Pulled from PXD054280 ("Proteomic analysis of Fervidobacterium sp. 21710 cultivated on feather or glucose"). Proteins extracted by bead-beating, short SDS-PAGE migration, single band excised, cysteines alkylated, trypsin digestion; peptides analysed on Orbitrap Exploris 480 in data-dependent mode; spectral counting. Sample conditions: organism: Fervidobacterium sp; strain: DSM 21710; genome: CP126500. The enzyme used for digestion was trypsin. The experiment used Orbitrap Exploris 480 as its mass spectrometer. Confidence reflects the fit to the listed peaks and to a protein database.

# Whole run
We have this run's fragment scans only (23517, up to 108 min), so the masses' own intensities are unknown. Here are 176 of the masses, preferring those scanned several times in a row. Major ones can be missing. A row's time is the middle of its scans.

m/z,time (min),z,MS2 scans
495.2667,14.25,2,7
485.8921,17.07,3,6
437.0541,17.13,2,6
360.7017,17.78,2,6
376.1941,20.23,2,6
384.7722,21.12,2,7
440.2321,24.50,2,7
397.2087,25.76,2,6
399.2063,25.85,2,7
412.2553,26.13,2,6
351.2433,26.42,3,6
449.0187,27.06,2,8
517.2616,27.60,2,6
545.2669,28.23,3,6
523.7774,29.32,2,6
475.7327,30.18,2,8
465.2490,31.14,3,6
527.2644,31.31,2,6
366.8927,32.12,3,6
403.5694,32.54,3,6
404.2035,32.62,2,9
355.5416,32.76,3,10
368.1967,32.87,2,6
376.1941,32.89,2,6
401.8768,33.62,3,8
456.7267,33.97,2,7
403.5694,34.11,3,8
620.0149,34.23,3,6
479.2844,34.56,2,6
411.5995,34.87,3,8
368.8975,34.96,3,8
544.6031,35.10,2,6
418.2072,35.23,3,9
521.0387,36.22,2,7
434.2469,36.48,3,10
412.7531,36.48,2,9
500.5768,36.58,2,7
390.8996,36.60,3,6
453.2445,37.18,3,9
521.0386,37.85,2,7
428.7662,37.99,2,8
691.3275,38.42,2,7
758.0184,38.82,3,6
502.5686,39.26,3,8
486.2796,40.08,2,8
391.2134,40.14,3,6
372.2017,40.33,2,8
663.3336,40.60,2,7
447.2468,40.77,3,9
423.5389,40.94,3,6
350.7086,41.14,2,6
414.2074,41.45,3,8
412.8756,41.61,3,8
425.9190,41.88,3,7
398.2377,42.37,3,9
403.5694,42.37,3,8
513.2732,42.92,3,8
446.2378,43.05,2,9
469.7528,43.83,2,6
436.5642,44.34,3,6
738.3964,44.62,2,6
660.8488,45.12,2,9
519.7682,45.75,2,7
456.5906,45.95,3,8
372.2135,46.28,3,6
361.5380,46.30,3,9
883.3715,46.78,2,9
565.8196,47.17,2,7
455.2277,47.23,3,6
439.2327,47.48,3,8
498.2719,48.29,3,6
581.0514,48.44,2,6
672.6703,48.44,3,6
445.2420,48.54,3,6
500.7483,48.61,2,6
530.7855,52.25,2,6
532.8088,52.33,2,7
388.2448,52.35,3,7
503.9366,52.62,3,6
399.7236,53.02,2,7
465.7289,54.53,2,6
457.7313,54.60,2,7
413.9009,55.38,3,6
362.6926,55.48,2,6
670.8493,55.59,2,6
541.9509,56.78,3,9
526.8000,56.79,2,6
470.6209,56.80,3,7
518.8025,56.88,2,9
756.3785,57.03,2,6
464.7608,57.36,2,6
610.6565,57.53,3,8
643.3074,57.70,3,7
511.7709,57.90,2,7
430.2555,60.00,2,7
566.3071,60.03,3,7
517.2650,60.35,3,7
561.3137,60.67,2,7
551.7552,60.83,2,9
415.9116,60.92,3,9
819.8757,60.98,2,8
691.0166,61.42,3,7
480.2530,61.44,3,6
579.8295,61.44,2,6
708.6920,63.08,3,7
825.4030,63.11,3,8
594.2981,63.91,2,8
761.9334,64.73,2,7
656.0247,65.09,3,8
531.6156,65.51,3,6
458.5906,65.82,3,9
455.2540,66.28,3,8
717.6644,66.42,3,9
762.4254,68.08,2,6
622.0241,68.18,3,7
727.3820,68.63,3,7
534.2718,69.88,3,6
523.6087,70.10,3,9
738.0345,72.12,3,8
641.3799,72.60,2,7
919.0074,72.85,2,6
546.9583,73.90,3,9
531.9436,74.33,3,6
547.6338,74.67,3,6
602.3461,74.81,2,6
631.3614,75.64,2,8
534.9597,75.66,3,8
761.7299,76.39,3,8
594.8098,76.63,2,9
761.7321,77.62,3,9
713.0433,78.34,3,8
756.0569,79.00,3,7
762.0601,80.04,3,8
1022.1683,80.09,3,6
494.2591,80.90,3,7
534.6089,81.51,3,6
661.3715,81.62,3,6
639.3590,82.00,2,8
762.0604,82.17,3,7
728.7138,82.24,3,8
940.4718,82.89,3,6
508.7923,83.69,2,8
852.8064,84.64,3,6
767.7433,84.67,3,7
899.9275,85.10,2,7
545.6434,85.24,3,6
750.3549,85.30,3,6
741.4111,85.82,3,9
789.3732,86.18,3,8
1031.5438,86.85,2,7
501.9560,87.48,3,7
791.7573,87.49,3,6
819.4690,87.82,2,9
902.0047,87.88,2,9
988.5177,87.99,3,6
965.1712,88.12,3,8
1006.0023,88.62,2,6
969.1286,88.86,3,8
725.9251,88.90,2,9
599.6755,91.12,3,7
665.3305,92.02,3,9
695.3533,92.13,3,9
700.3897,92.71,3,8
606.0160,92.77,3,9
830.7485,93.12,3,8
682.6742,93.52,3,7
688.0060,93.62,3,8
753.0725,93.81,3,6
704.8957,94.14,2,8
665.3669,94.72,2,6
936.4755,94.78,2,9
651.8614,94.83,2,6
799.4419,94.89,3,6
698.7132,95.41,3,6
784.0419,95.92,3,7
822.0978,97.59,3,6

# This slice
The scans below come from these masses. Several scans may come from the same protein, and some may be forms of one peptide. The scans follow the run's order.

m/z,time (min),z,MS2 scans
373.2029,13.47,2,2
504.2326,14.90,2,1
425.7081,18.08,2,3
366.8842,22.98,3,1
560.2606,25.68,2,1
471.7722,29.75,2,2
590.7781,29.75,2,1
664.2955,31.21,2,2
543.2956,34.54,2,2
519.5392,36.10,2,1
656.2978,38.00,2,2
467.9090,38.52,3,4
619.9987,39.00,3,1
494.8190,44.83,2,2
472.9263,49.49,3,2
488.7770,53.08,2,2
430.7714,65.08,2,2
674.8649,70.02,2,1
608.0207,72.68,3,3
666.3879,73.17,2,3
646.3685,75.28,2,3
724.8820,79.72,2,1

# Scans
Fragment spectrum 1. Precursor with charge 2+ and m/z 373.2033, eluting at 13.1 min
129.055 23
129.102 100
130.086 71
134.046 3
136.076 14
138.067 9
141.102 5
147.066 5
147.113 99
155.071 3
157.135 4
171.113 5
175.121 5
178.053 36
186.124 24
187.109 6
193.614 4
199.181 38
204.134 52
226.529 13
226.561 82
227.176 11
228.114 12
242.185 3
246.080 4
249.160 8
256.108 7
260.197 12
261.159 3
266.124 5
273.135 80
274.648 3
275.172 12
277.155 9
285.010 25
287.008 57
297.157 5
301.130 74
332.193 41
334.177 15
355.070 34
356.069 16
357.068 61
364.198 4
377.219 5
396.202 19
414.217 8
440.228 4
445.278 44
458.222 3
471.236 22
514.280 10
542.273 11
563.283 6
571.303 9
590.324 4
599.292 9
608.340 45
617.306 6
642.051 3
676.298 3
Peak labels: 129.102: y1-H2O, 130.086: y1-NH3, 136.076: Y immonium, 147.113: y1, 171.113: internal-LG, 186.124: y2-H2O, 187.109: y2-NH3, 204.134: y2, 249.160: internal-YL-CO, 273.135: a2, 275.172: y3, 277.155: internal-YL, 301.130: b2, 332.193: y4, 334.177: internal-YLG, 364.198: precursor-H2O^2, 396.202: b3-H2O, 414.217: b3, 445.278: y5, 471.236: b4, 514.280: a5, 542.273: b5, 571.303: a6, 599.292: b6, 608.340: y6
Possible identities:
1. HYLGAGK (prob. 99%)

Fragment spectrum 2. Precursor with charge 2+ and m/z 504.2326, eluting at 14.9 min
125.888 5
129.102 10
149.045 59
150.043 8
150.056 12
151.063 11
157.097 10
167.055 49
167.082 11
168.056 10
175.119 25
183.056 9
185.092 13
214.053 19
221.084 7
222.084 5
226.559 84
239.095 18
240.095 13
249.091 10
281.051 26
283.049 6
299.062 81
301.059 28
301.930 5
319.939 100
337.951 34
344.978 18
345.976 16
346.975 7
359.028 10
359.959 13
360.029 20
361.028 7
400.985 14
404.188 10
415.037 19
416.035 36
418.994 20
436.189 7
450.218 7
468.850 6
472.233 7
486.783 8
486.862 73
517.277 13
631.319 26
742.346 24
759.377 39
Peak labels: 175.119: y1, 185.092: b2-CH4SO, 249.091: b2, 404.188: y3, 472.233: precursor-CH4SO^2, 517.277: y4, 631.319: y5, 742.346: y6-NH3, 759.377: y6
Possible identities:
1. TM(ox)QNLNDR (prob. 90%)

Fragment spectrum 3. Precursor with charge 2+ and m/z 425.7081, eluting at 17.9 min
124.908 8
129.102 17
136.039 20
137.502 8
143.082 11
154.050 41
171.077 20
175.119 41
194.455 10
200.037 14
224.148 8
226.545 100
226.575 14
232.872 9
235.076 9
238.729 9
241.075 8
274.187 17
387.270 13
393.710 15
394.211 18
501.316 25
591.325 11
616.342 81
Peak labels: 171.077: b2-CH4SO, 175.119: y1, 235.076: b2, 274.187: y2, 387.270: y3, 393.710: precursor-CH4SO^2, 501.316: y4, 616.342: y5
Possible identities:
1. SM(ox)DNLVR (prob. 99%)

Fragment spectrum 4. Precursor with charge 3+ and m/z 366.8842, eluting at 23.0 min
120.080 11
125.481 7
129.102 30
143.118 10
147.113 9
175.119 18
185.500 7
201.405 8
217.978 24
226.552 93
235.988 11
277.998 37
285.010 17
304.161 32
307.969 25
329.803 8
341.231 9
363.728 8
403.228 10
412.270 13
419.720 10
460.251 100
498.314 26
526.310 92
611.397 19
Peak labels: 175.119: y1, 304.161: y2, 341.231: b3, 403.228: y3, 412.270: b4, 460.251: y4, 498.314: a6, 526.310: b6
Possible identities:
1. RIAAGGIGVER (prob. 99%)

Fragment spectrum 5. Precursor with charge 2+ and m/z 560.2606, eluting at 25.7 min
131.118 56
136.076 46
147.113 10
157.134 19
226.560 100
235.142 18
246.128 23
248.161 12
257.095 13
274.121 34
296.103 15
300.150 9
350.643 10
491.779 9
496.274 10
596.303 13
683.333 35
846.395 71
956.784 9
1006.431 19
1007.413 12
Peak labels: 136.076: Y immonium, 147.113: y1, 246.128: a2, 248.161: y2, 274.121: b2, 596.303: y5, 683.333: y6, 846.395: y7, 1006.431: y8
Possible identities:
1. LC(cam)YSGQYTK (prob. 99%)

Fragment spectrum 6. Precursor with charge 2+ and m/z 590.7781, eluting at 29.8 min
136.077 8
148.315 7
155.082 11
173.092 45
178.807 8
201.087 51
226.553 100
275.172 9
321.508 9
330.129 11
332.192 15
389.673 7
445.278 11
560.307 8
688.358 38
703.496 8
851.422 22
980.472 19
Peak labels: 136.077: Y immonium, 173.092: a2, 201.087: b2, 275.172: y3, 330.129: b3, 332.192: y4, 445.278: y5, 560.307: y6, 688.358: y8, 851.422: y9, 980.472: y10
Possible identities:
1. AEEYGADLGGAK (prob. 99%)

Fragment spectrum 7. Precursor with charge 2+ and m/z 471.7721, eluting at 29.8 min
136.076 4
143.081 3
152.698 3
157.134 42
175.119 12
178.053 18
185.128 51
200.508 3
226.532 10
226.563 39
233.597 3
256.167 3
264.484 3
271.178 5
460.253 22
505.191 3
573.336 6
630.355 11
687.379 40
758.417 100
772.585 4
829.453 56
Compared with scan 4, the neutral mass is about 156.10 Da lighter. Shared peaks include that scan's y1 and y4. Shifted by that mass: that scan's b3 to 185.128 (b2 here), b4 to 256.167 (b3 here).
Peak labels: 143.081: internal-AA, 157.134: a2, 175.119: y1, 185.128: b2, 256.167: b3, 460.253: y4, 573.336: y5, 630.355: y6, 687.379: y7, 758.417: y8, 829.453: y9
Possible identities:
1. IAAGGIGVER (prob. 99%)

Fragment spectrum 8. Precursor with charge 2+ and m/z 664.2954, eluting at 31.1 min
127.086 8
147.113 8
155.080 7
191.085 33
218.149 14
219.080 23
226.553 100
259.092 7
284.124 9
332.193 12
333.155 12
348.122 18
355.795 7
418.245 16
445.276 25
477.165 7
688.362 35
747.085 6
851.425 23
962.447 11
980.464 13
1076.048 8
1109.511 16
Against scan 6, the neutral mass is about 147.03 Da heavier. Recurring here: scan 6's y4, y5, y8, y9 and y10. Shifted by that mass: scan 6's b2 to 348.122 (b3 here), b3 to 477.165 (b4 here).
Peak labels: 147.113: y1, 155.080: b2-CH4SO, 191.085: a2, 218.149: y2, 219.080: b2, 259.092: internal-EE, 284.124: b3-CH4SO, 332.193: y4, 348.122: b3, 445.276: y5, 477.165: b4, 688.362: y8, 851.425: y9, 980.464: y10, 1109.511: y11
Possible identities:
1. M(ox)AEEYGADLGGAK (prob. 99%)

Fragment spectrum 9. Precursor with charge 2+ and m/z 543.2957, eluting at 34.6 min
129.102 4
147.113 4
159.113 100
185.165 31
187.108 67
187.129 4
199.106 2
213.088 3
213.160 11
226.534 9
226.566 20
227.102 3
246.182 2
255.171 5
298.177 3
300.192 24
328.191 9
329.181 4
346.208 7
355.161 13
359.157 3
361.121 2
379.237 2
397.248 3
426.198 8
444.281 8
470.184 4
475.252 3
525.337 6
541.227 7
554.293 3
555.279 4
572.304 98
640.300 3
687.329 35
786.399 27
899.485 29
Peak labels: 129.102: y1-H2O, 147.113: y1, 159.113: a2, 185.165: internal-VL-CO, 187.108: b2, 199.106: internal-PE-CO, 213.088: internal-DP, 213.160: internal-VL, 227.102: internal-PE, 300.192: b3, 329.181: y3-NH3, 346.208: y3, 355.161: internal-PEQ, 426.198: internal-PEQA, 475.252: y4, 554.293: y5-H2O, 555.279: y5-NH3, 572.304: y5, 687.329: y6, 786.399: y7, 899.485: y8
Possible identities:
1. SVLVDPEQAK (prob. 99%)

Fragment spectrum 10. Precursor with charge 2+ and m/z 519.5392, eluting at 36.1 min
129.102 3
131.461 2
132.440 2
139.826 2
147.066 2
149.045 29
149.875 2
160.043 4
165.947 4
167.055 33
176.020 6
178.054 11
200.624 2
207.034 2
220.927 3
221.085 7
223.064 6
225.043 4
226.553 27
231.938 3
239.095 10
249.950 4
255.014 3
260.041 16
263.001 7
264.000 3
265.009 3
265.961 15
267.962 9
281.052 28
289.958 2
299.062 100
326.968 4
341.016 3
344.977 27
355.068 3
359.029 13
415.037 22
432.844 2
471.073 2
Peak labels: none made
Possible identities: unknown

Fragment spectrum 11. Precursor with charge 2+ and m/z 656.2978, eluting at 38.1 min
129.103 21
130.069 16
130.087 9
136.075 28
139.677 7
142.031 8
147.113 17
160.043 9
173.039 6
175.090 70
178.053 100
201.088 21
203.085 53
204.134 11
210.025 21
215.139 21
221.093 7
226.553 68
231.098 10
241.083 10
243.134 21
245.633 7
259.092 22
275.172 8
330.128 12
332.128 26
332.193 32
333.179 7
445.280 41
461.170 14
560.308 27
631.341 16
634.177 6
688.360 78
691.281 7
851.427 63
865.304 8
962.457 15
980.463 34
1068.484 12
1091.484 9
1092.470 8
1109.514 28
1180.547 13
Against scan 8, the neutral mass is about 16.00 Da lighter. The peaks in common include that scan's y1, y4, y5, y8, y9, y10 and y11. Moved by the same mass: scan 8's b2 to 203.085, b3 to 332.128, b4 to 461.170.
Peak labels: 129.103: y1-H2O, 130.087: y1-NH3, 136.075: Y immonium, 147.113: y1, 175.090: a2, 201.088: internal-AE, 203.085: b2, 221.093: internal-YG, 231.098: internal-EE-CO, 241.083: internal-EE-H2O, 259.092: internal-EE, 275.172: y3, 330.128: internal-AEE, 332.128: b3, 332.193: y4, 445.280: y5, 461.170: b4, 560.308: y6, 631.341: y7, 688.360: y8, 851.427: y9, 962.457: y10-H2O, 980.463: y10, 1109.514: y11, 1180.547: y12
Possible identities:
1. MAEEYGADLGGAK (prob. 99%)

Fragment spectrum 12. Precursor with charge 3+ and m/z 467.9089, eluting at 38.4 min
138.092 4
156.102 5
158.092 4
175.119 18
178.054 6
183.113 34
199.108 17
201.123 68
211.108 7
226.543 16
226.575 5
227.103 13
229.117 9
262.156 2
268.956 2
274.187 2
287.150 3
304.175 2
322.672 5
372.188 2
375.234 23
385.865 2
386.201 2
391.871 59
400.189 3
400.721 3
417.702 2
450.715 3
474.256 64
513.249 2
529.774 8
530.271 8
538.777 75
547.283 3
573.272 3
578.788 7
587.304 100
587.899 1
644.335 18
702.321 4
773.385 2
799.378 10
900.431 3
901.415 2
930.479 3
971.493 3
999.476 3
Peak labels: 158.092: y1-NH3, 175.119: y1, 199.108: internal-PE-CO, 201.123: a2, 211.108: b2-H2O, 227.103: internal-PE, 229.117: b2, 274.187: y2, 304.175: internal-FR, 322.672: y6^2, 375.234: y3, 391.871: y10^3, 400.721: y7^2, 474.256: y8^2, 529.774: y9-H2O^2, 530.271: internal-PEFR, 538.777: y9^2, 547.283: y5, 578.788: y10-NH3^2, 587.304: y10^2, 644.335: y6, 930.479: y8-NH3
Possible identities:
1. EVPEFRPGDTVR (prob. 99%)

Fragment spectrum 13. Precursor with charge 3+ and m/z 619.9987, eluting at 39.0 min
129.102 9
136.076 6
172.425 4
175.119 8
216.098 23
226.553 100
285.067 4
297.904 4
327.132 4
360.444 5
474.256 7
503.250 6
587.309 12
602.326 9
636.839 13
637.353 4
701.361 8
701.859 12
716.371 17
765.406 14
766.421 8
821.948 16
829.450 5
Relative to scan 12, the neutral mass is about 456.27 Da heavier. The peaks in common include that scan's y1, y8^2 and y10^2.
Peak labels: 175.119: y1, 216.098: b2, 474.256: y8^2, 587.309: y10^2, 636.839: y11^2, 701.361: y12^2, 701.859: y12^2 iso1, 765.406: y13^2, 821.948: y14^2
Possible identities:
1. SQLKEVPEFRPGDTVR (prob. 90%)

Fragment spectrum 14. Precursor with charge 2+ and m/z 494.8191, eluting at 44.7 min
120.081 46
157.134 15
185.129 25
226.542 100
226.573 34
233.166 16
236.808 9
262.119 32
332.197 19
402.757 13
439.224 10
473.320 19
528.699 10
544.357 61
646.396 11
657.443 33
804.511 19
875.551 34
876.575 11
Peak labels: 120.081: F immonium, 157.134: a2, 185.129: b2, 332.197: b3, 402.757: y7^2, 473.320: y4, 544.357: y5, 657.443: y6, 804.511: y7, 875.551: y8
Possible identities:
1. IAFIAGLRK (prob. 99%)

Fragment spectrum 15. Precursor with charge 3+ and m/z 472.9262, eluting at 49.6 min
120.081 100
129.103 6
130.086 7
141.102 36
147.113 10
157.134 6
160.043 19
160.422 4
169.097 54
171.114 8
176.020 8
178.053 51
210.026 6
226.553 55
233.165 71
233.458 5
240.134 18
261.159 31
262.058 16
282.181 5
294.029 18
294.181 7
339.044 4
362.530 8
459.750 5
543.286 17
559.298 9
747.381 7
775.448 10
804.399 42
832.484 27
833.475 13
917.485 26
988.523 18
Peak labels: 120.081: F immonium, 129.103: y1-H2O, 130.086: y1-NH3, 141.102: internal-AP-CO, 147.113: y1, 169.097: internal-AP, 171.114: internal-IG, 233.165: a2, 240.134: internal-APA, 261.159: b2, 282.181: internal-LAP, 294.181: y2, 362.530: y11^3, 543.286: y11^2, 559.298: y5, 747.381: y7, 804.399: y8, 917.485: y9, 988.523: y10
Possible identities:
1. FLAPAIGTSHGAFK (prob. 99%)

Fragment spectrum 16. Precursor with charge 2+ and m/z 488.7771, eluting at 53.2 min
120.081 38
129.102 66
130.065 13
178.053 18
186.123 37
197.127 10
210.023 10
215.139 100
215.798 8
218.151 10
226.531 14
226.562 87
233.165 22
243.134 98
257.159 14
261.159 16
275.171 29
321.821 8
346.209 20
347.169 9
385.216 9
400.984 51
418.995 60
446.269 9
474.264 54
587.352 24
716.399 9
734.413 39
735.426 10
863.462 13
Peak labels: 120.081: F immonium, 186.123: internal-GK, 215.139: a2, 218.151: y2, 233.165: internal-FL-CO, 243.134: b2, 257.159: y3-H2O, 261.159: internal-FL, 275.171: y3, 346.209: y4, 474.264: y6, 587.352: y7, 734.413: y8, 863.462: y9
Possible identities:
1. LEFLGAAGKA (prob. 99%)

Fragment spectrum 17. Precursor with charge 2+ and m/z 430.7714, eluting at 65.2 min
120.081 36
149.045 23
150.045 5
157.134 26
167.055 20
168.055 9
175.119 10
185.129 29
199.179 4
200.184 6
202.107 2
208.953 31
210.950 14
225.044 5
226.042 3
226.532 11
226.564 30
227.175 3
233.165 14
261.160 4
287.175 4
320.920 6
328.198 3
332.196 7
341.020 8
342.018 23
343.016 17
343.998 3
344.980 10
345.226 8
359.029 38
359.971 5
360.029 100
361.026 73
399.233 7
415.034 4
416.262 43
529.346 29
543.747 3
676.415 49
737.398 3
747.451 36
Against scan 14, this peptide measures about 128.10 Da lighter. The peaks in common include scan 14's b2 and b3. Shifted by that mass: scan 14's y4 to 345.226 (y3 here), y5 to 416.262 (y4 here), y6 to 529.346 (y5 here), y7 to 676.415 (y6 here), y8 to 747.451 (y7 here).
Peak labels: 120.081: F immonium, 157.134: a2, 175.119: y1, 185.129: b2, 328.198: y3-NH3, 332.196: b3, 345.226: y3, 399.233: y4-NH3, 416.262: y4, 529.346: y5, 676.415: y6, 747.451: y7
Possible identities:
1. IAFIAGLR (prob. 99%)

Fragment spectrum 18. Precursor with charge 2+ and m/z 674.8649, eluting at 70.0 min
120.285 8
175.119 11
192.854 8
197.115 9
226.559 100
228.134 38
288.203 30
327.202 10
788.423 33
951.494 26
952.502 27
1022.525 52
Peak labels: 175.119: y1, 228.134: b3, 288.203: y2, 327.202: b4, 788.423: y7, 951.494: y8, 952.502: y8 iso1, 1022.525: y9
Possible identities:
1. GGLVAYLGTNDLR (prob. 99%)

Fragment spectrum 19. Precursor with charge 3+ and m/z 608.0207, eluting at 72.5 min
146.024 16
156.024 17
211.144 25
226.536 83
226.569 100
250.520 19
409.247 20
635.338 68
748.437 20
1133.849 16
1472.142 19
Peak labels: 211.144: b2, 409.247: y3, 635.338: y5, 748.437: y6
Possible identities:
1. IPLVLHGASSVLPEYVK (prob. 90%)

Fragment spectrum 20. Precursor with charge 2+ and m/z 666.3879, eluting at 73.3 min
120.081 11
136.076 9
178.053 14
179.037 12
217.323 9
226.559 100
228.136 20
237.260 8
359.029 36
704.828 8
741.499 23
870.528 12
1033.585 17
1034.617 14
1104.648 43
Peak labels: 136.076: Y immonium, 228.136: b2, 741.499: y7, 870.528: y8, 1033.585: y9, 1104.648: y10
Possible identities:
1. VQAYEGIVIAIR (prob. 90%)

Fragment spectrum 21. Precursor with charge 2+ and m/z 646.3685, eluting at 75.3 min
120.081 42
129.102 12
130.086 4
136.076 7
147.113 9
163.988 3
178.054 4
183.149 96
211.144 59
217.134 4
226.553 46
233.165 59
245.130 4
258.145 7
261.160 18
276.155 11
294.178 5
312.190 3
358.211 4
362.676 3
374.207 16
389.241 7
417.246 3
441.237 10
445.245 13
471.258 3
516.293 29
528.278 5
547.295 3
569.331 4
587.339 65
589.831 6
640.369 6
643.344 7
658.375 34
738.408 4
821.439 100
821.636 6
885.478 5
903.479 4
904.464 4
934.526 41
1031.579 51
Peak labels: 120.081: F immonium, 129.102: y1-H2O, 130.086: y1-NH3, 136.076: Y immonium, 147.113: y1, 183.149: internal-PL-CO, 211.144: internal-PL, 217.134: internal-FP-CO, 233.165: a2, 245.130: internal-FP, 258.145: y2-H2O, 261.160: b2, 276.155: y2, 294.178: y5^2, 312.190: internal-PTI, 358.211: b3, 374.207: internal-PLY, 389.241: y3, 441.237: internal-PTIE, 445.245: internal-PLYA, 516.293: y9^2, 569.331: y5-H2O, 587.339: y5, 589.831: y10^2, 640.369: y6-H2O, 643.344: internal-PLYAPT, 658.375: y6, 821.439: y7, 885.478: b8-H2O, 934.526: y8, 1031.579: y9
Possible identities:
1. IFPLYAPTIEK (prob. 99%)

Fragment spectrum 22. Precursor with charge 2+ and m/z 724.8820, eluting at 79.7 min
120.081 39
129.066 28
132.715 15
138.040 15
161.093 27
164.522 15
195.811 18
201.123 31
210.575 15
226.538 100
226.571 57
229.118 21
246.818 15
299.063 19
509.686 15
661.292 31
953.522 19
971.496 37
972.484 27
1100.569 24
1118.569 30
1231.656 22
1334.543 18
Peak labels: 120.081: F immonium, 161.093: y2, 201.123: a2, 229.118: b2, 971.496: b8, 1100.569: b9-H2O, 1118.569: b9, 1231.656: b10
Possible identities:
1. EVVMNRLEFLGAA (prob. 90%)

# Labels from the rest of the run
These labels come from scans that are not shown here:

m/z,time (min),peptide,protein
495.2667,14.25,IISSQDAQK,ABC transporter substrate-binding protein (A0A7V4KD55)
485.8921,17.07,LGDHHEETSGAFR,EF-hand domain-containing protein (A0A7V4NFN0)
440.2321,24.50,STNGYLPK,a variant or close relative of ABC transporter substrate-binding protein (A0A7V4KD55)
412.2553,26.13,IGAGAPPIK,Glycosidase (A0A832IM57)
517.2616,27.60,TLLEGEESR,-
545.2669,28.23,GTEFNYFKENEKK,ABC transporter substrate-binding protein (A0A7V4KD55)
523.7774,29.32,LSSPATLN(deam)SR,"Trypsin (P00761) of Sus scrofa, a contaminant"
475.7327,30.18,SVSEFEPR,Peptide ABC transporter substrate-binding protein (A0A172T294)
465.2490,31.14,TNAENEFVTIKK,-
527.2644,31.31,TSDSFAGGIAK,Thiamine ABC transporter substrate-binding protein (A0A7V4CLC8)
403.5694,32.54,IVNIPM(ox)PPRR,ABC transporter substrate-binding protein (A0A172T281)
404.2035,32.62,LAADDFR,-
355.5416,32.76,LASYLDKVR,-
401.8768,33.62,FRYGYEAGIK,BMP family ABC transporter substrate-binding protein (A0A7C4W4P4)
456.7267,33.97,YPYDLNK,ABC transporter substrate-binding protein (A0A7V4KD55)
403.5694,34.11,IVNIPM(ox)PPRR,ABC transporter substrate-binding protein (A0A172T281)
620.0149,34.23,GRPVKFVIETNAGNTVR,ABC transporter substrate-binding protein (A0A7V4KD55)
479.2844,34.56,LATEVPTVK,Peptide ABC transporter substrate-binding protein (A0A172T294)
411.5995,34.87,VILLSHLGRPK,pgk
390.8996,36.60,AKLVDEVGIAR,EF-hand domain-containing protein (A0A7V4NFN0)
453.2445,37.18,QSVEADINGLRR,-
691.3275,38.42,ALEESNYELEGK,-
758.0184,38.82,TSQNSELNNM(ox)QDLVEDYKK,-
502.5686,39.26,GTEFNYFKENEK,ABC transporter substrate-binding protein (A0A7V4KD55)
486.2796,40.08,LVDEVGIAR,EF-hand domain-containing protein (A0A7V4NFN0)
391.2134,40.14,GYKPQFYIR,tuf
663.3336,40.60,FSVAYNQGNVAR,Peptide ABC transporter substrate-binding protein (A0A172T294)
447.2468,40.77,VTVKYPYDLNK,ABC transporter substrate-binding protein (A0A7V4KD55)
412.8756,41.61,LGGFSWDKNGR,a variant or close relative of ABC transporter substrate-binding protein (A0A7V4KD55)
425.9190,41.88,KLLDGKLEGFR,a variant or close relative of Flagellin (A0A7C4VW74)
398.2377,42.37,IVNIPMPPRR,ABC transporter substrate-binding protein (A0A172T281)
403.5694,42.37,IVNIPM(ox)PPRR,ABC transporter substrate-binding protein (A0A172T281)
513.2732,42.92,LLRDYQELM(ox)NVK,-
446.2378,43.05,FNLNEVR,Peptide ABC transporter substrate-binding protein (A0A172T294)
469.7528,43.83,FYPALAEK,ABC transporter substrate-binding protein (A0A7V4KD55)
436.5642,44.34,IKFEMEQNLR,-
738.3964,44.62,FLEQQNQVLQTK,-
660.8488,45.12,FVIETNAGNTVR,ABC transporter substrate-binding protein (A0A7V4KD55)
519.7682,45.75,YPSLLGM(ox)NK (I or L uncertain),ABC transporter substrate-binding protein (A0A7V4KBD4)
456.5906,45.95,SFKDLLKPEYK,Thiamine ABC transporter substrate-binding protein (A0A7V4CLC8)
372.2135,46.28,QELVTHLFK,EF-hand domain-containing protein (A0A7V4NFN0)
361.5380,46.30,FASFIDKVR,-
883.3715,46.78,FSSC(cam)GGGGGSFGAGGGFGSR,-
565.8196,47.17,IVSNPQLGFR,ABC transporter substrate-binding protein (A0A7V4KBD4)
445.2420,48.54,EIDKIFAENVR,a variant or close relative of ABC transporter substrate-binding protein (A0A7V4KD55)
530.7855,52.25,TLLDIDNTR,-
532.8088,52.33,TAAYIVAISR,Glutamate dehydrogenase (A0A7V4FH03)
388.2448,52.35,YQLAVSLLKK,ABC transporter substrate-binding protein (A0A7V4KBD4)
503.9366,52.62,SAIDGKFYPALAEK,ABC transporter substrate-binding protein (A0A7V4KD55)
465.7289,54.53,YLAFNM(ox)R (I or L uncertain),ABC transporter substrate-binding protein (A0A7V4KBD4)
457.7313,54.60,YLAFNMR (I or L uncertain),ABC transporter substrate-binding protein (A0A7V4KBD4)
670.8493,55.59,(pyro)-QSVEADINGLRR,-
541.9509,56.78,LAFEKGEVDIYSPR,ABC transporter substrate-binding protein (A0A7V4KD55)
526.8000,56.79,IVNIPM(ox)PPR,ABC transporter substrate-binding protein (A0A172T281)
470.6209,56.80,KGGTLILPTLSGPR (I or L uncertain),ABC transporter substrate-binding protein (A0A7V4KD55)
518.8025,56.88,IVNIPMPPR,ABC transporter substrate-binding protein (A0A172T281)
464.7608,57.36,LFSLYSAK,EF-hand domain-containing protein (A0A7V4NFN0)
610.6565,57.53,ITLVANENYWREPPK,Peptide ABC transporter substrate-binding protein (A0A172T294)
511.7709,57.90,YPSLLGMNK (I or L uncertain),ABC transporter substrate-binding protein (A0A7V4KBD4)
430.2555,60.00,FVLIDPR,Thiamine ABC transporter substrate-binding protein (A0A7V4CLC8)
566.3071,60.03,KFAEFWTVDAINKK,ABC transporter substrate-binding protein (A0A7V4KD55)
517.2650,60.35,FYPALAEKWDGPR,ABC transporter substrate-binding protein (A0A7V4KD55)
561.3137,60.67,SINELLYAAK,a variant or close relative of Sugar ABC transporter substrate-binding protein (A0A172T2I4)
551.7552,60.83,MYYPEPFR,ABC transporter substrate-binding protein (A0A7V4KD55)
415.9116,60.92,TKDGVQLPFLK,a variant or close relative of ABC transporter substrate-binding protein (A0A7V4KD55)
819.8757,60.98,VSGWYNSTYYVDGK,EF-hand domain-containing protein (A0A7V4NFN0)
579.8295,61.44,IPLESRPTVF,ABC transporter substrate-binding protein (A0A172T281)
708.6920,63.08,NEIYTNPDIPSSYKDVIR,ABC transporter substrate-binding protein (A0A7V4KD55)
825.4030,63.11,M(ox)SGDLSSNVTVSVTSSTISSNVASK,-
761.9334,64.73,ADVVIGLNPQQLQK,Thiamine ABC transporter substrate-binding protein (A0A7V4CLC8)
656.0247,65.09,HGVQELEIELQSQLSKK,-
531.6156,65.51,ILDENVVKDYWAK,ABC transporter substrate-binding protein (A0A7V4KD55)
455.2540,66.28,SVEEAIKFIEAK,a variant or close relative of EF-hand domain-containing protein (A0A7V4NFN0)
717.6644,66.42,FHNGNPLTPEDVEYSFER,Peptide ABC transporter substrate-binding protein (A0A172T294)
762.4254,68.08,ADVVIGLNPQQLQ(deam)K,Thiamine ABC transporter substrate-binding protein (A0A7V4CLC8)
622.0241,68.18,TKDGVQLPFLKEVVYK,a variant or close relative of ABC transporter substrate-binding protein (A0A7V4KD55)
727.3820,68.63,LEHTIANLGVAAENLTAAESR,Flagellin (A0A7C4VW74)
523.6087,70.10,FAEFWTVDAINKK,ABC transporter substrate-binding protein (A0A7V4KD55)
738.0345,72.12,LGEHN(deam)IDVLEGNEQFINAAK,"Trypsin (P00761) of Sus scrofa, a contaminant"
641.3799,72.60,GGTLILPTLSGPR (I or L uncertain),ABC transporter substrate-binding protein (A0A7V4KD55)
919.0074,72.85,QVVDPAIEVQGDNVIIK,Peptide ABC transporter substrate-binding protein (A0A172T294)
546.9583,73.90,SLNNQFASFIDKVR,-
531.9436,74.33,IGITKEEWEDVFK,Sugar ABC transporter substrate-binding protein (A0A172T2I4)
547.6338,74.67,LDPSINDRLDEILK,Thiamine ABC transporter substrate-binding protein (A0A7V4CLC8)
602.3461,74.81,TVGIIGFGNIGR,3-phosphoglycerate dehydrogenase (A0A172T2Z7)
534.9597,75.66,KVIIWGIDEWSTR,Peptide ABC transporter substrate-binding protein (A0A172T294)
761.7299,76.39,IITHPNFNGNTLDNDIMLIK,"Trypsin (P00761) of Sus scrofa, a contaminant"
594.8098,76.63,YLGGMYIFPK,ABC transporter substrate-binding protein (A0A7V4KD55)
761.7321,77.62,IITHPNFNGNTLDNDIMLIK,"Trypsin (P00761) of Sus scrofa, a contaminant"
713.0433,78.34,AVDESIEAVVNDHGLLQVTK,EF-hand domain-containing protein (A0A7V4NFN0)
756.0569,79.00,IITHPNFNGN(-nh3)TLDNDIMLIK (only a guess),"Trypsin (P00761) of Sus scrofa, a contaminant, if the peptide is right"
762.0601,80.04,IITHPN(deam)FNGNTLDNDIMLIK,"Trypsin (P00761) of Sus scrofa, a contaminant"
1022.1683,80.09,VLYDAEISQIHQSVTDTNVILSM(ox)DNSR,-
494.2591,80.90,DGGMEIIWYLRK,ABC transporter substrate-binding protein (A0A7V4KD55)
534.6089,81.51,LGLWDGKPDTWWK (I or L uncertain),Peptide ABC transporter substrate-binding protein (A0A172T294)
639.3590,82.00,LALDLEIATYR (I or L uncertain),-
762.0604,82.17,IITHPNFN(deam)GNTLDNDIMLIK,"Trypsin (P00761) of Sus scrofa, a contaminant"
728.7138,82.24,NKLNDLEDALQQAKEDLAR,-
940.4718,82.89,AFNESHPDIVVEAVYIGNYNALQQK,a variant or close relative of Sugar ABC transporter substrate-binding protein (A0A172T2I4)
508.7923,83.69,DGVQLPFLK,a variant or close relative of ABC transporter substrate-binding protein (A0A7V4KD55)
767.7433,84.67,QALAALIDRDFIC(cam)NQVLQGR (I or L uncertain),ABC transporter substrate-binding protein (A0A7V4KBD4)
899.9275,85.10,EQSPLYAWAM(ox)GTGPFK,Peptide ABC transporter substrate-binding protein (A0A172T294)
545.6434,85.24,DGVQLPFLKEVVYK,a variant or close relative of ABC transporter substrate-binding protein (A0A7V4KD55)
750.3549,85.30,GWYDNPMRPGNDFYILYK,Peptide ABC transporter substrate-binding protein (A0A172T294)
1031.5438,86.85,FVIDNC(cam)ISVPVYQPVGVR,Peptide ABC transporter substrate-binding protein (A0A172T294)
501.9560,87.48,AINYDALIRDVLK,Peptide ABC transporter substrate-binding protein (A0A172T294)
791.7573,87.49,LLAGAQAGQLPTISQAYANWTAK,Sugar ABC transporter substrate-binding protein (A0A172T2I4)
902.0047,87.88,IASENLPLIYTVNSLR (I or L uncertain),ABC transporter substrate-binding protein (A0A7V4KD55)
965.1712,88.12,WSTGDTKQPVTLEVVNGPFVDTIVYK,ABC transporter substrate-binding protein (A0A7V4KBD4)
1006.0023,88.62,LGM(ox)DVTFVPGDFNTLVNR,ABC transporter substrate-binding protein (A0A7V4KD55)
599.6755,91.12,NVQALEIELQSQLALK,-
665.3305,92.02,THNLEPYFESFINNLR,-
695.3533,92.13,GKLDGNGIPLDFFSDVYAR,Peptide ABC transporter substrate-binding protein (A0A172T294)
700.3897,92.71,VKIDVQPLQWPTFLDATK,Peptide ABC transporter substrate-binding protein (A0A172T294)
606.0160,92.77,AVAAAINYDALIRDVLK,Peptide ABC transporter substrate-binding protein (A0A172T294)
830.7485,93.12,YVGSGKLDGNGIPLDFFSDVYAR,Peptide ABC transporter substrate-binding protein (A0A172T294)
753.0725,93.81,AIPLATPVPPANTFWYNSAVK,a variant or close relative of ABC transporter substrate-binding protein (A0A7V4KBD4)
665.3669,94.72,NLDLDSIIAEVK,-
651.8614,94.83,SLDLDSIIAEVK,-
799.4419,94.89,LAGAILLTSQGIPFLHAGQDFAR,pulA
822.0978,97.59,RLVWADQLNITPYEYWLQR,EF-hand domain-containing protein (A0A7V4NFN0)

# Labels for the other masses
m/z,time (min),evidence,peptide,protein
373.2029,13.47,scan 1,HYLGAGK,kbaY
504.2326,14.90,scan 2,TM(ox)QNLNDR,-
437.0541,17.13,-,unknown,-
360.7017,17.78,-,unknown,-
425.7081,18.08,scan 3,SM(ox)DNLVR,rplS
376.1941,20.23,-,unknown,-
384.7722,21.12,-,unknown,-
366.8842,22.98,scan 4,RIAAGGIGVER,rplS
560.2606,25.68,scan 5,LC(cam)YSGQYTK,buk
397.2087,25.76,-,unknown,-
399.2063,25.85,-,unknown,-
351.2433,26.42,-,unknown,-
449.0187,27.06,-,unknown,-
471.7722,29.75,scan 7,IAAGGIGVER,rplS
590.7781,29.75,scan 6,AEEYGADLGGAK,kbaY
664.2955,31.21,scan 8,M(ox)AEEYGADLGGAK,kbaY
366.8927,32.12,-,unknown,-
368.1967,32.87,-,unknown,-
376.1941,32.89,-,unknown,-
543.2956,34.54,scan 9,SVLVDPEQAK,kbaY
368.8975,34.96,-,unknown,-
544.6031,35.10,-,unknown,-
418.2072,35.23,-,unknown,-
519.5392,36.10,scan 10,unknown,-
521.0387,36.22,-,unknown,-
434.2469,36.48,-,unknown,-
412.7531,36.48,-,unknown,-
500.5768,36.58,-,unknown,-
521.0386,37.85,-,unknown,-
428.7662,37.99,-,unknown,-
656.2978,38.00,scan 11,MAEEYGADLGGAK,kbaY
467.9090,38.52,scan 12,EVPEFRPGDTVR,rplS
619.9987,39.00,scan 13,SQLKEVPEFRPGDTVR,rplS
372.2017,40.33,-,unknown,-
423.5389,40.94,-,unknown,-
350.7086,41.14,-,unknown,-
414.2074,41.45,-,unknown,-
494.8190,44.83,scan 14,IAFIAGLRK,kbaY
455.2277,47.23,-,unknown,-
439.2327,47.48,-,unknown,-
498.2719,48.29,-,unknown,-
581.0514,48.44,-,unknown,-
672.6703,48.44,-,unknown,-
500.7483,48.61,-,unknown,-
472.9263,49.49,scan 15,FLAPAIGTSHGAFK,kbaY
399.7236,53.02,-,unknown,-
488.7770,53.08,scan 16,LEFLGAAGKA,kbaY
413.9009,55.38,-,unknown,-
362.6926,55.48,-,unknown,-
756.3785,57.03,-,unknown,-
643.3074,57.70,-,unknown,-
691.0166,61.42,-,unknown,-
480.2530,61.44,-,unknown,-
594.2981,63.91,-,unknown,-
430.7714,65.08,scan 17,IAFIAGLR,kbaY
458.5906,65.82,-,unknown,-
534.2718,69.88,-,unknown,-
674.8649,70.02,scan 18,GGLVAYLGTNDLR,buk
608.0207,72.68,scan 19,IPLVLHGASSVLPEYVK,kbaY
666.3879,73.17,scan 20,VQAYEGIVIAIR,rplS
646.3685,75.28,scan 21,IFPLYAPTIEK,rplS
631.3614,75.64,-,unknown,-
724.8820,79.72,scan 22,EVVMNRLEFLGAA,kbaY
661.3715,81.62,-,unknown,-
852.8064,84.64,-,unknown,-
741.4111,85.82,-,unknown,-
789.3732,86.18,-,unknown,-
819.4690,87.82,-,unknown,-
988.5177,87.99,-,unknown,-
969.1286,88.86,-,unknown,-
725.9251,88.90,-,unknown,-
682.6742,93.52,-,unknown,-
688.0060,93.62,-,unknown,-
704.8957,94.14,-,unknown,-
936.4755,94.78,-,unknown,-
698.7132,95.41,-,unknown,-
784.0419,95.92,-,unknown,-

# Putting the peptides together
- Scans 1, 6, 8, 9, 11, 14, 15, 16, 17, 19 and 22: 10 peptides of Class II fructose-1,6-bisphosphate aldolase (kbaY, A0A172T330, Fervidobacterium pennivorans). These scans cover residues 156-165, 175-188, 209-238, 264-272, 285-291 and 296-311 of its 311 residues.
- Scans 3, 4, 7, 12, 13, 20 and 21: 7 peptides of Large ribosomal subunit protein bL19 (rplS, A0A7V4NDT9, Fervidobacterium pennivorans). These scans cover residues 2-8, 13-28, 41-52 and 64-85 of its 115 residues.
- Scans 5 and 18: 2 peptides of Probable butyrate kinase (buk, A0A172T343, Fervidobacterium pennivorans). These scans cover residues 226-234 and 245-257 of its 358 residues.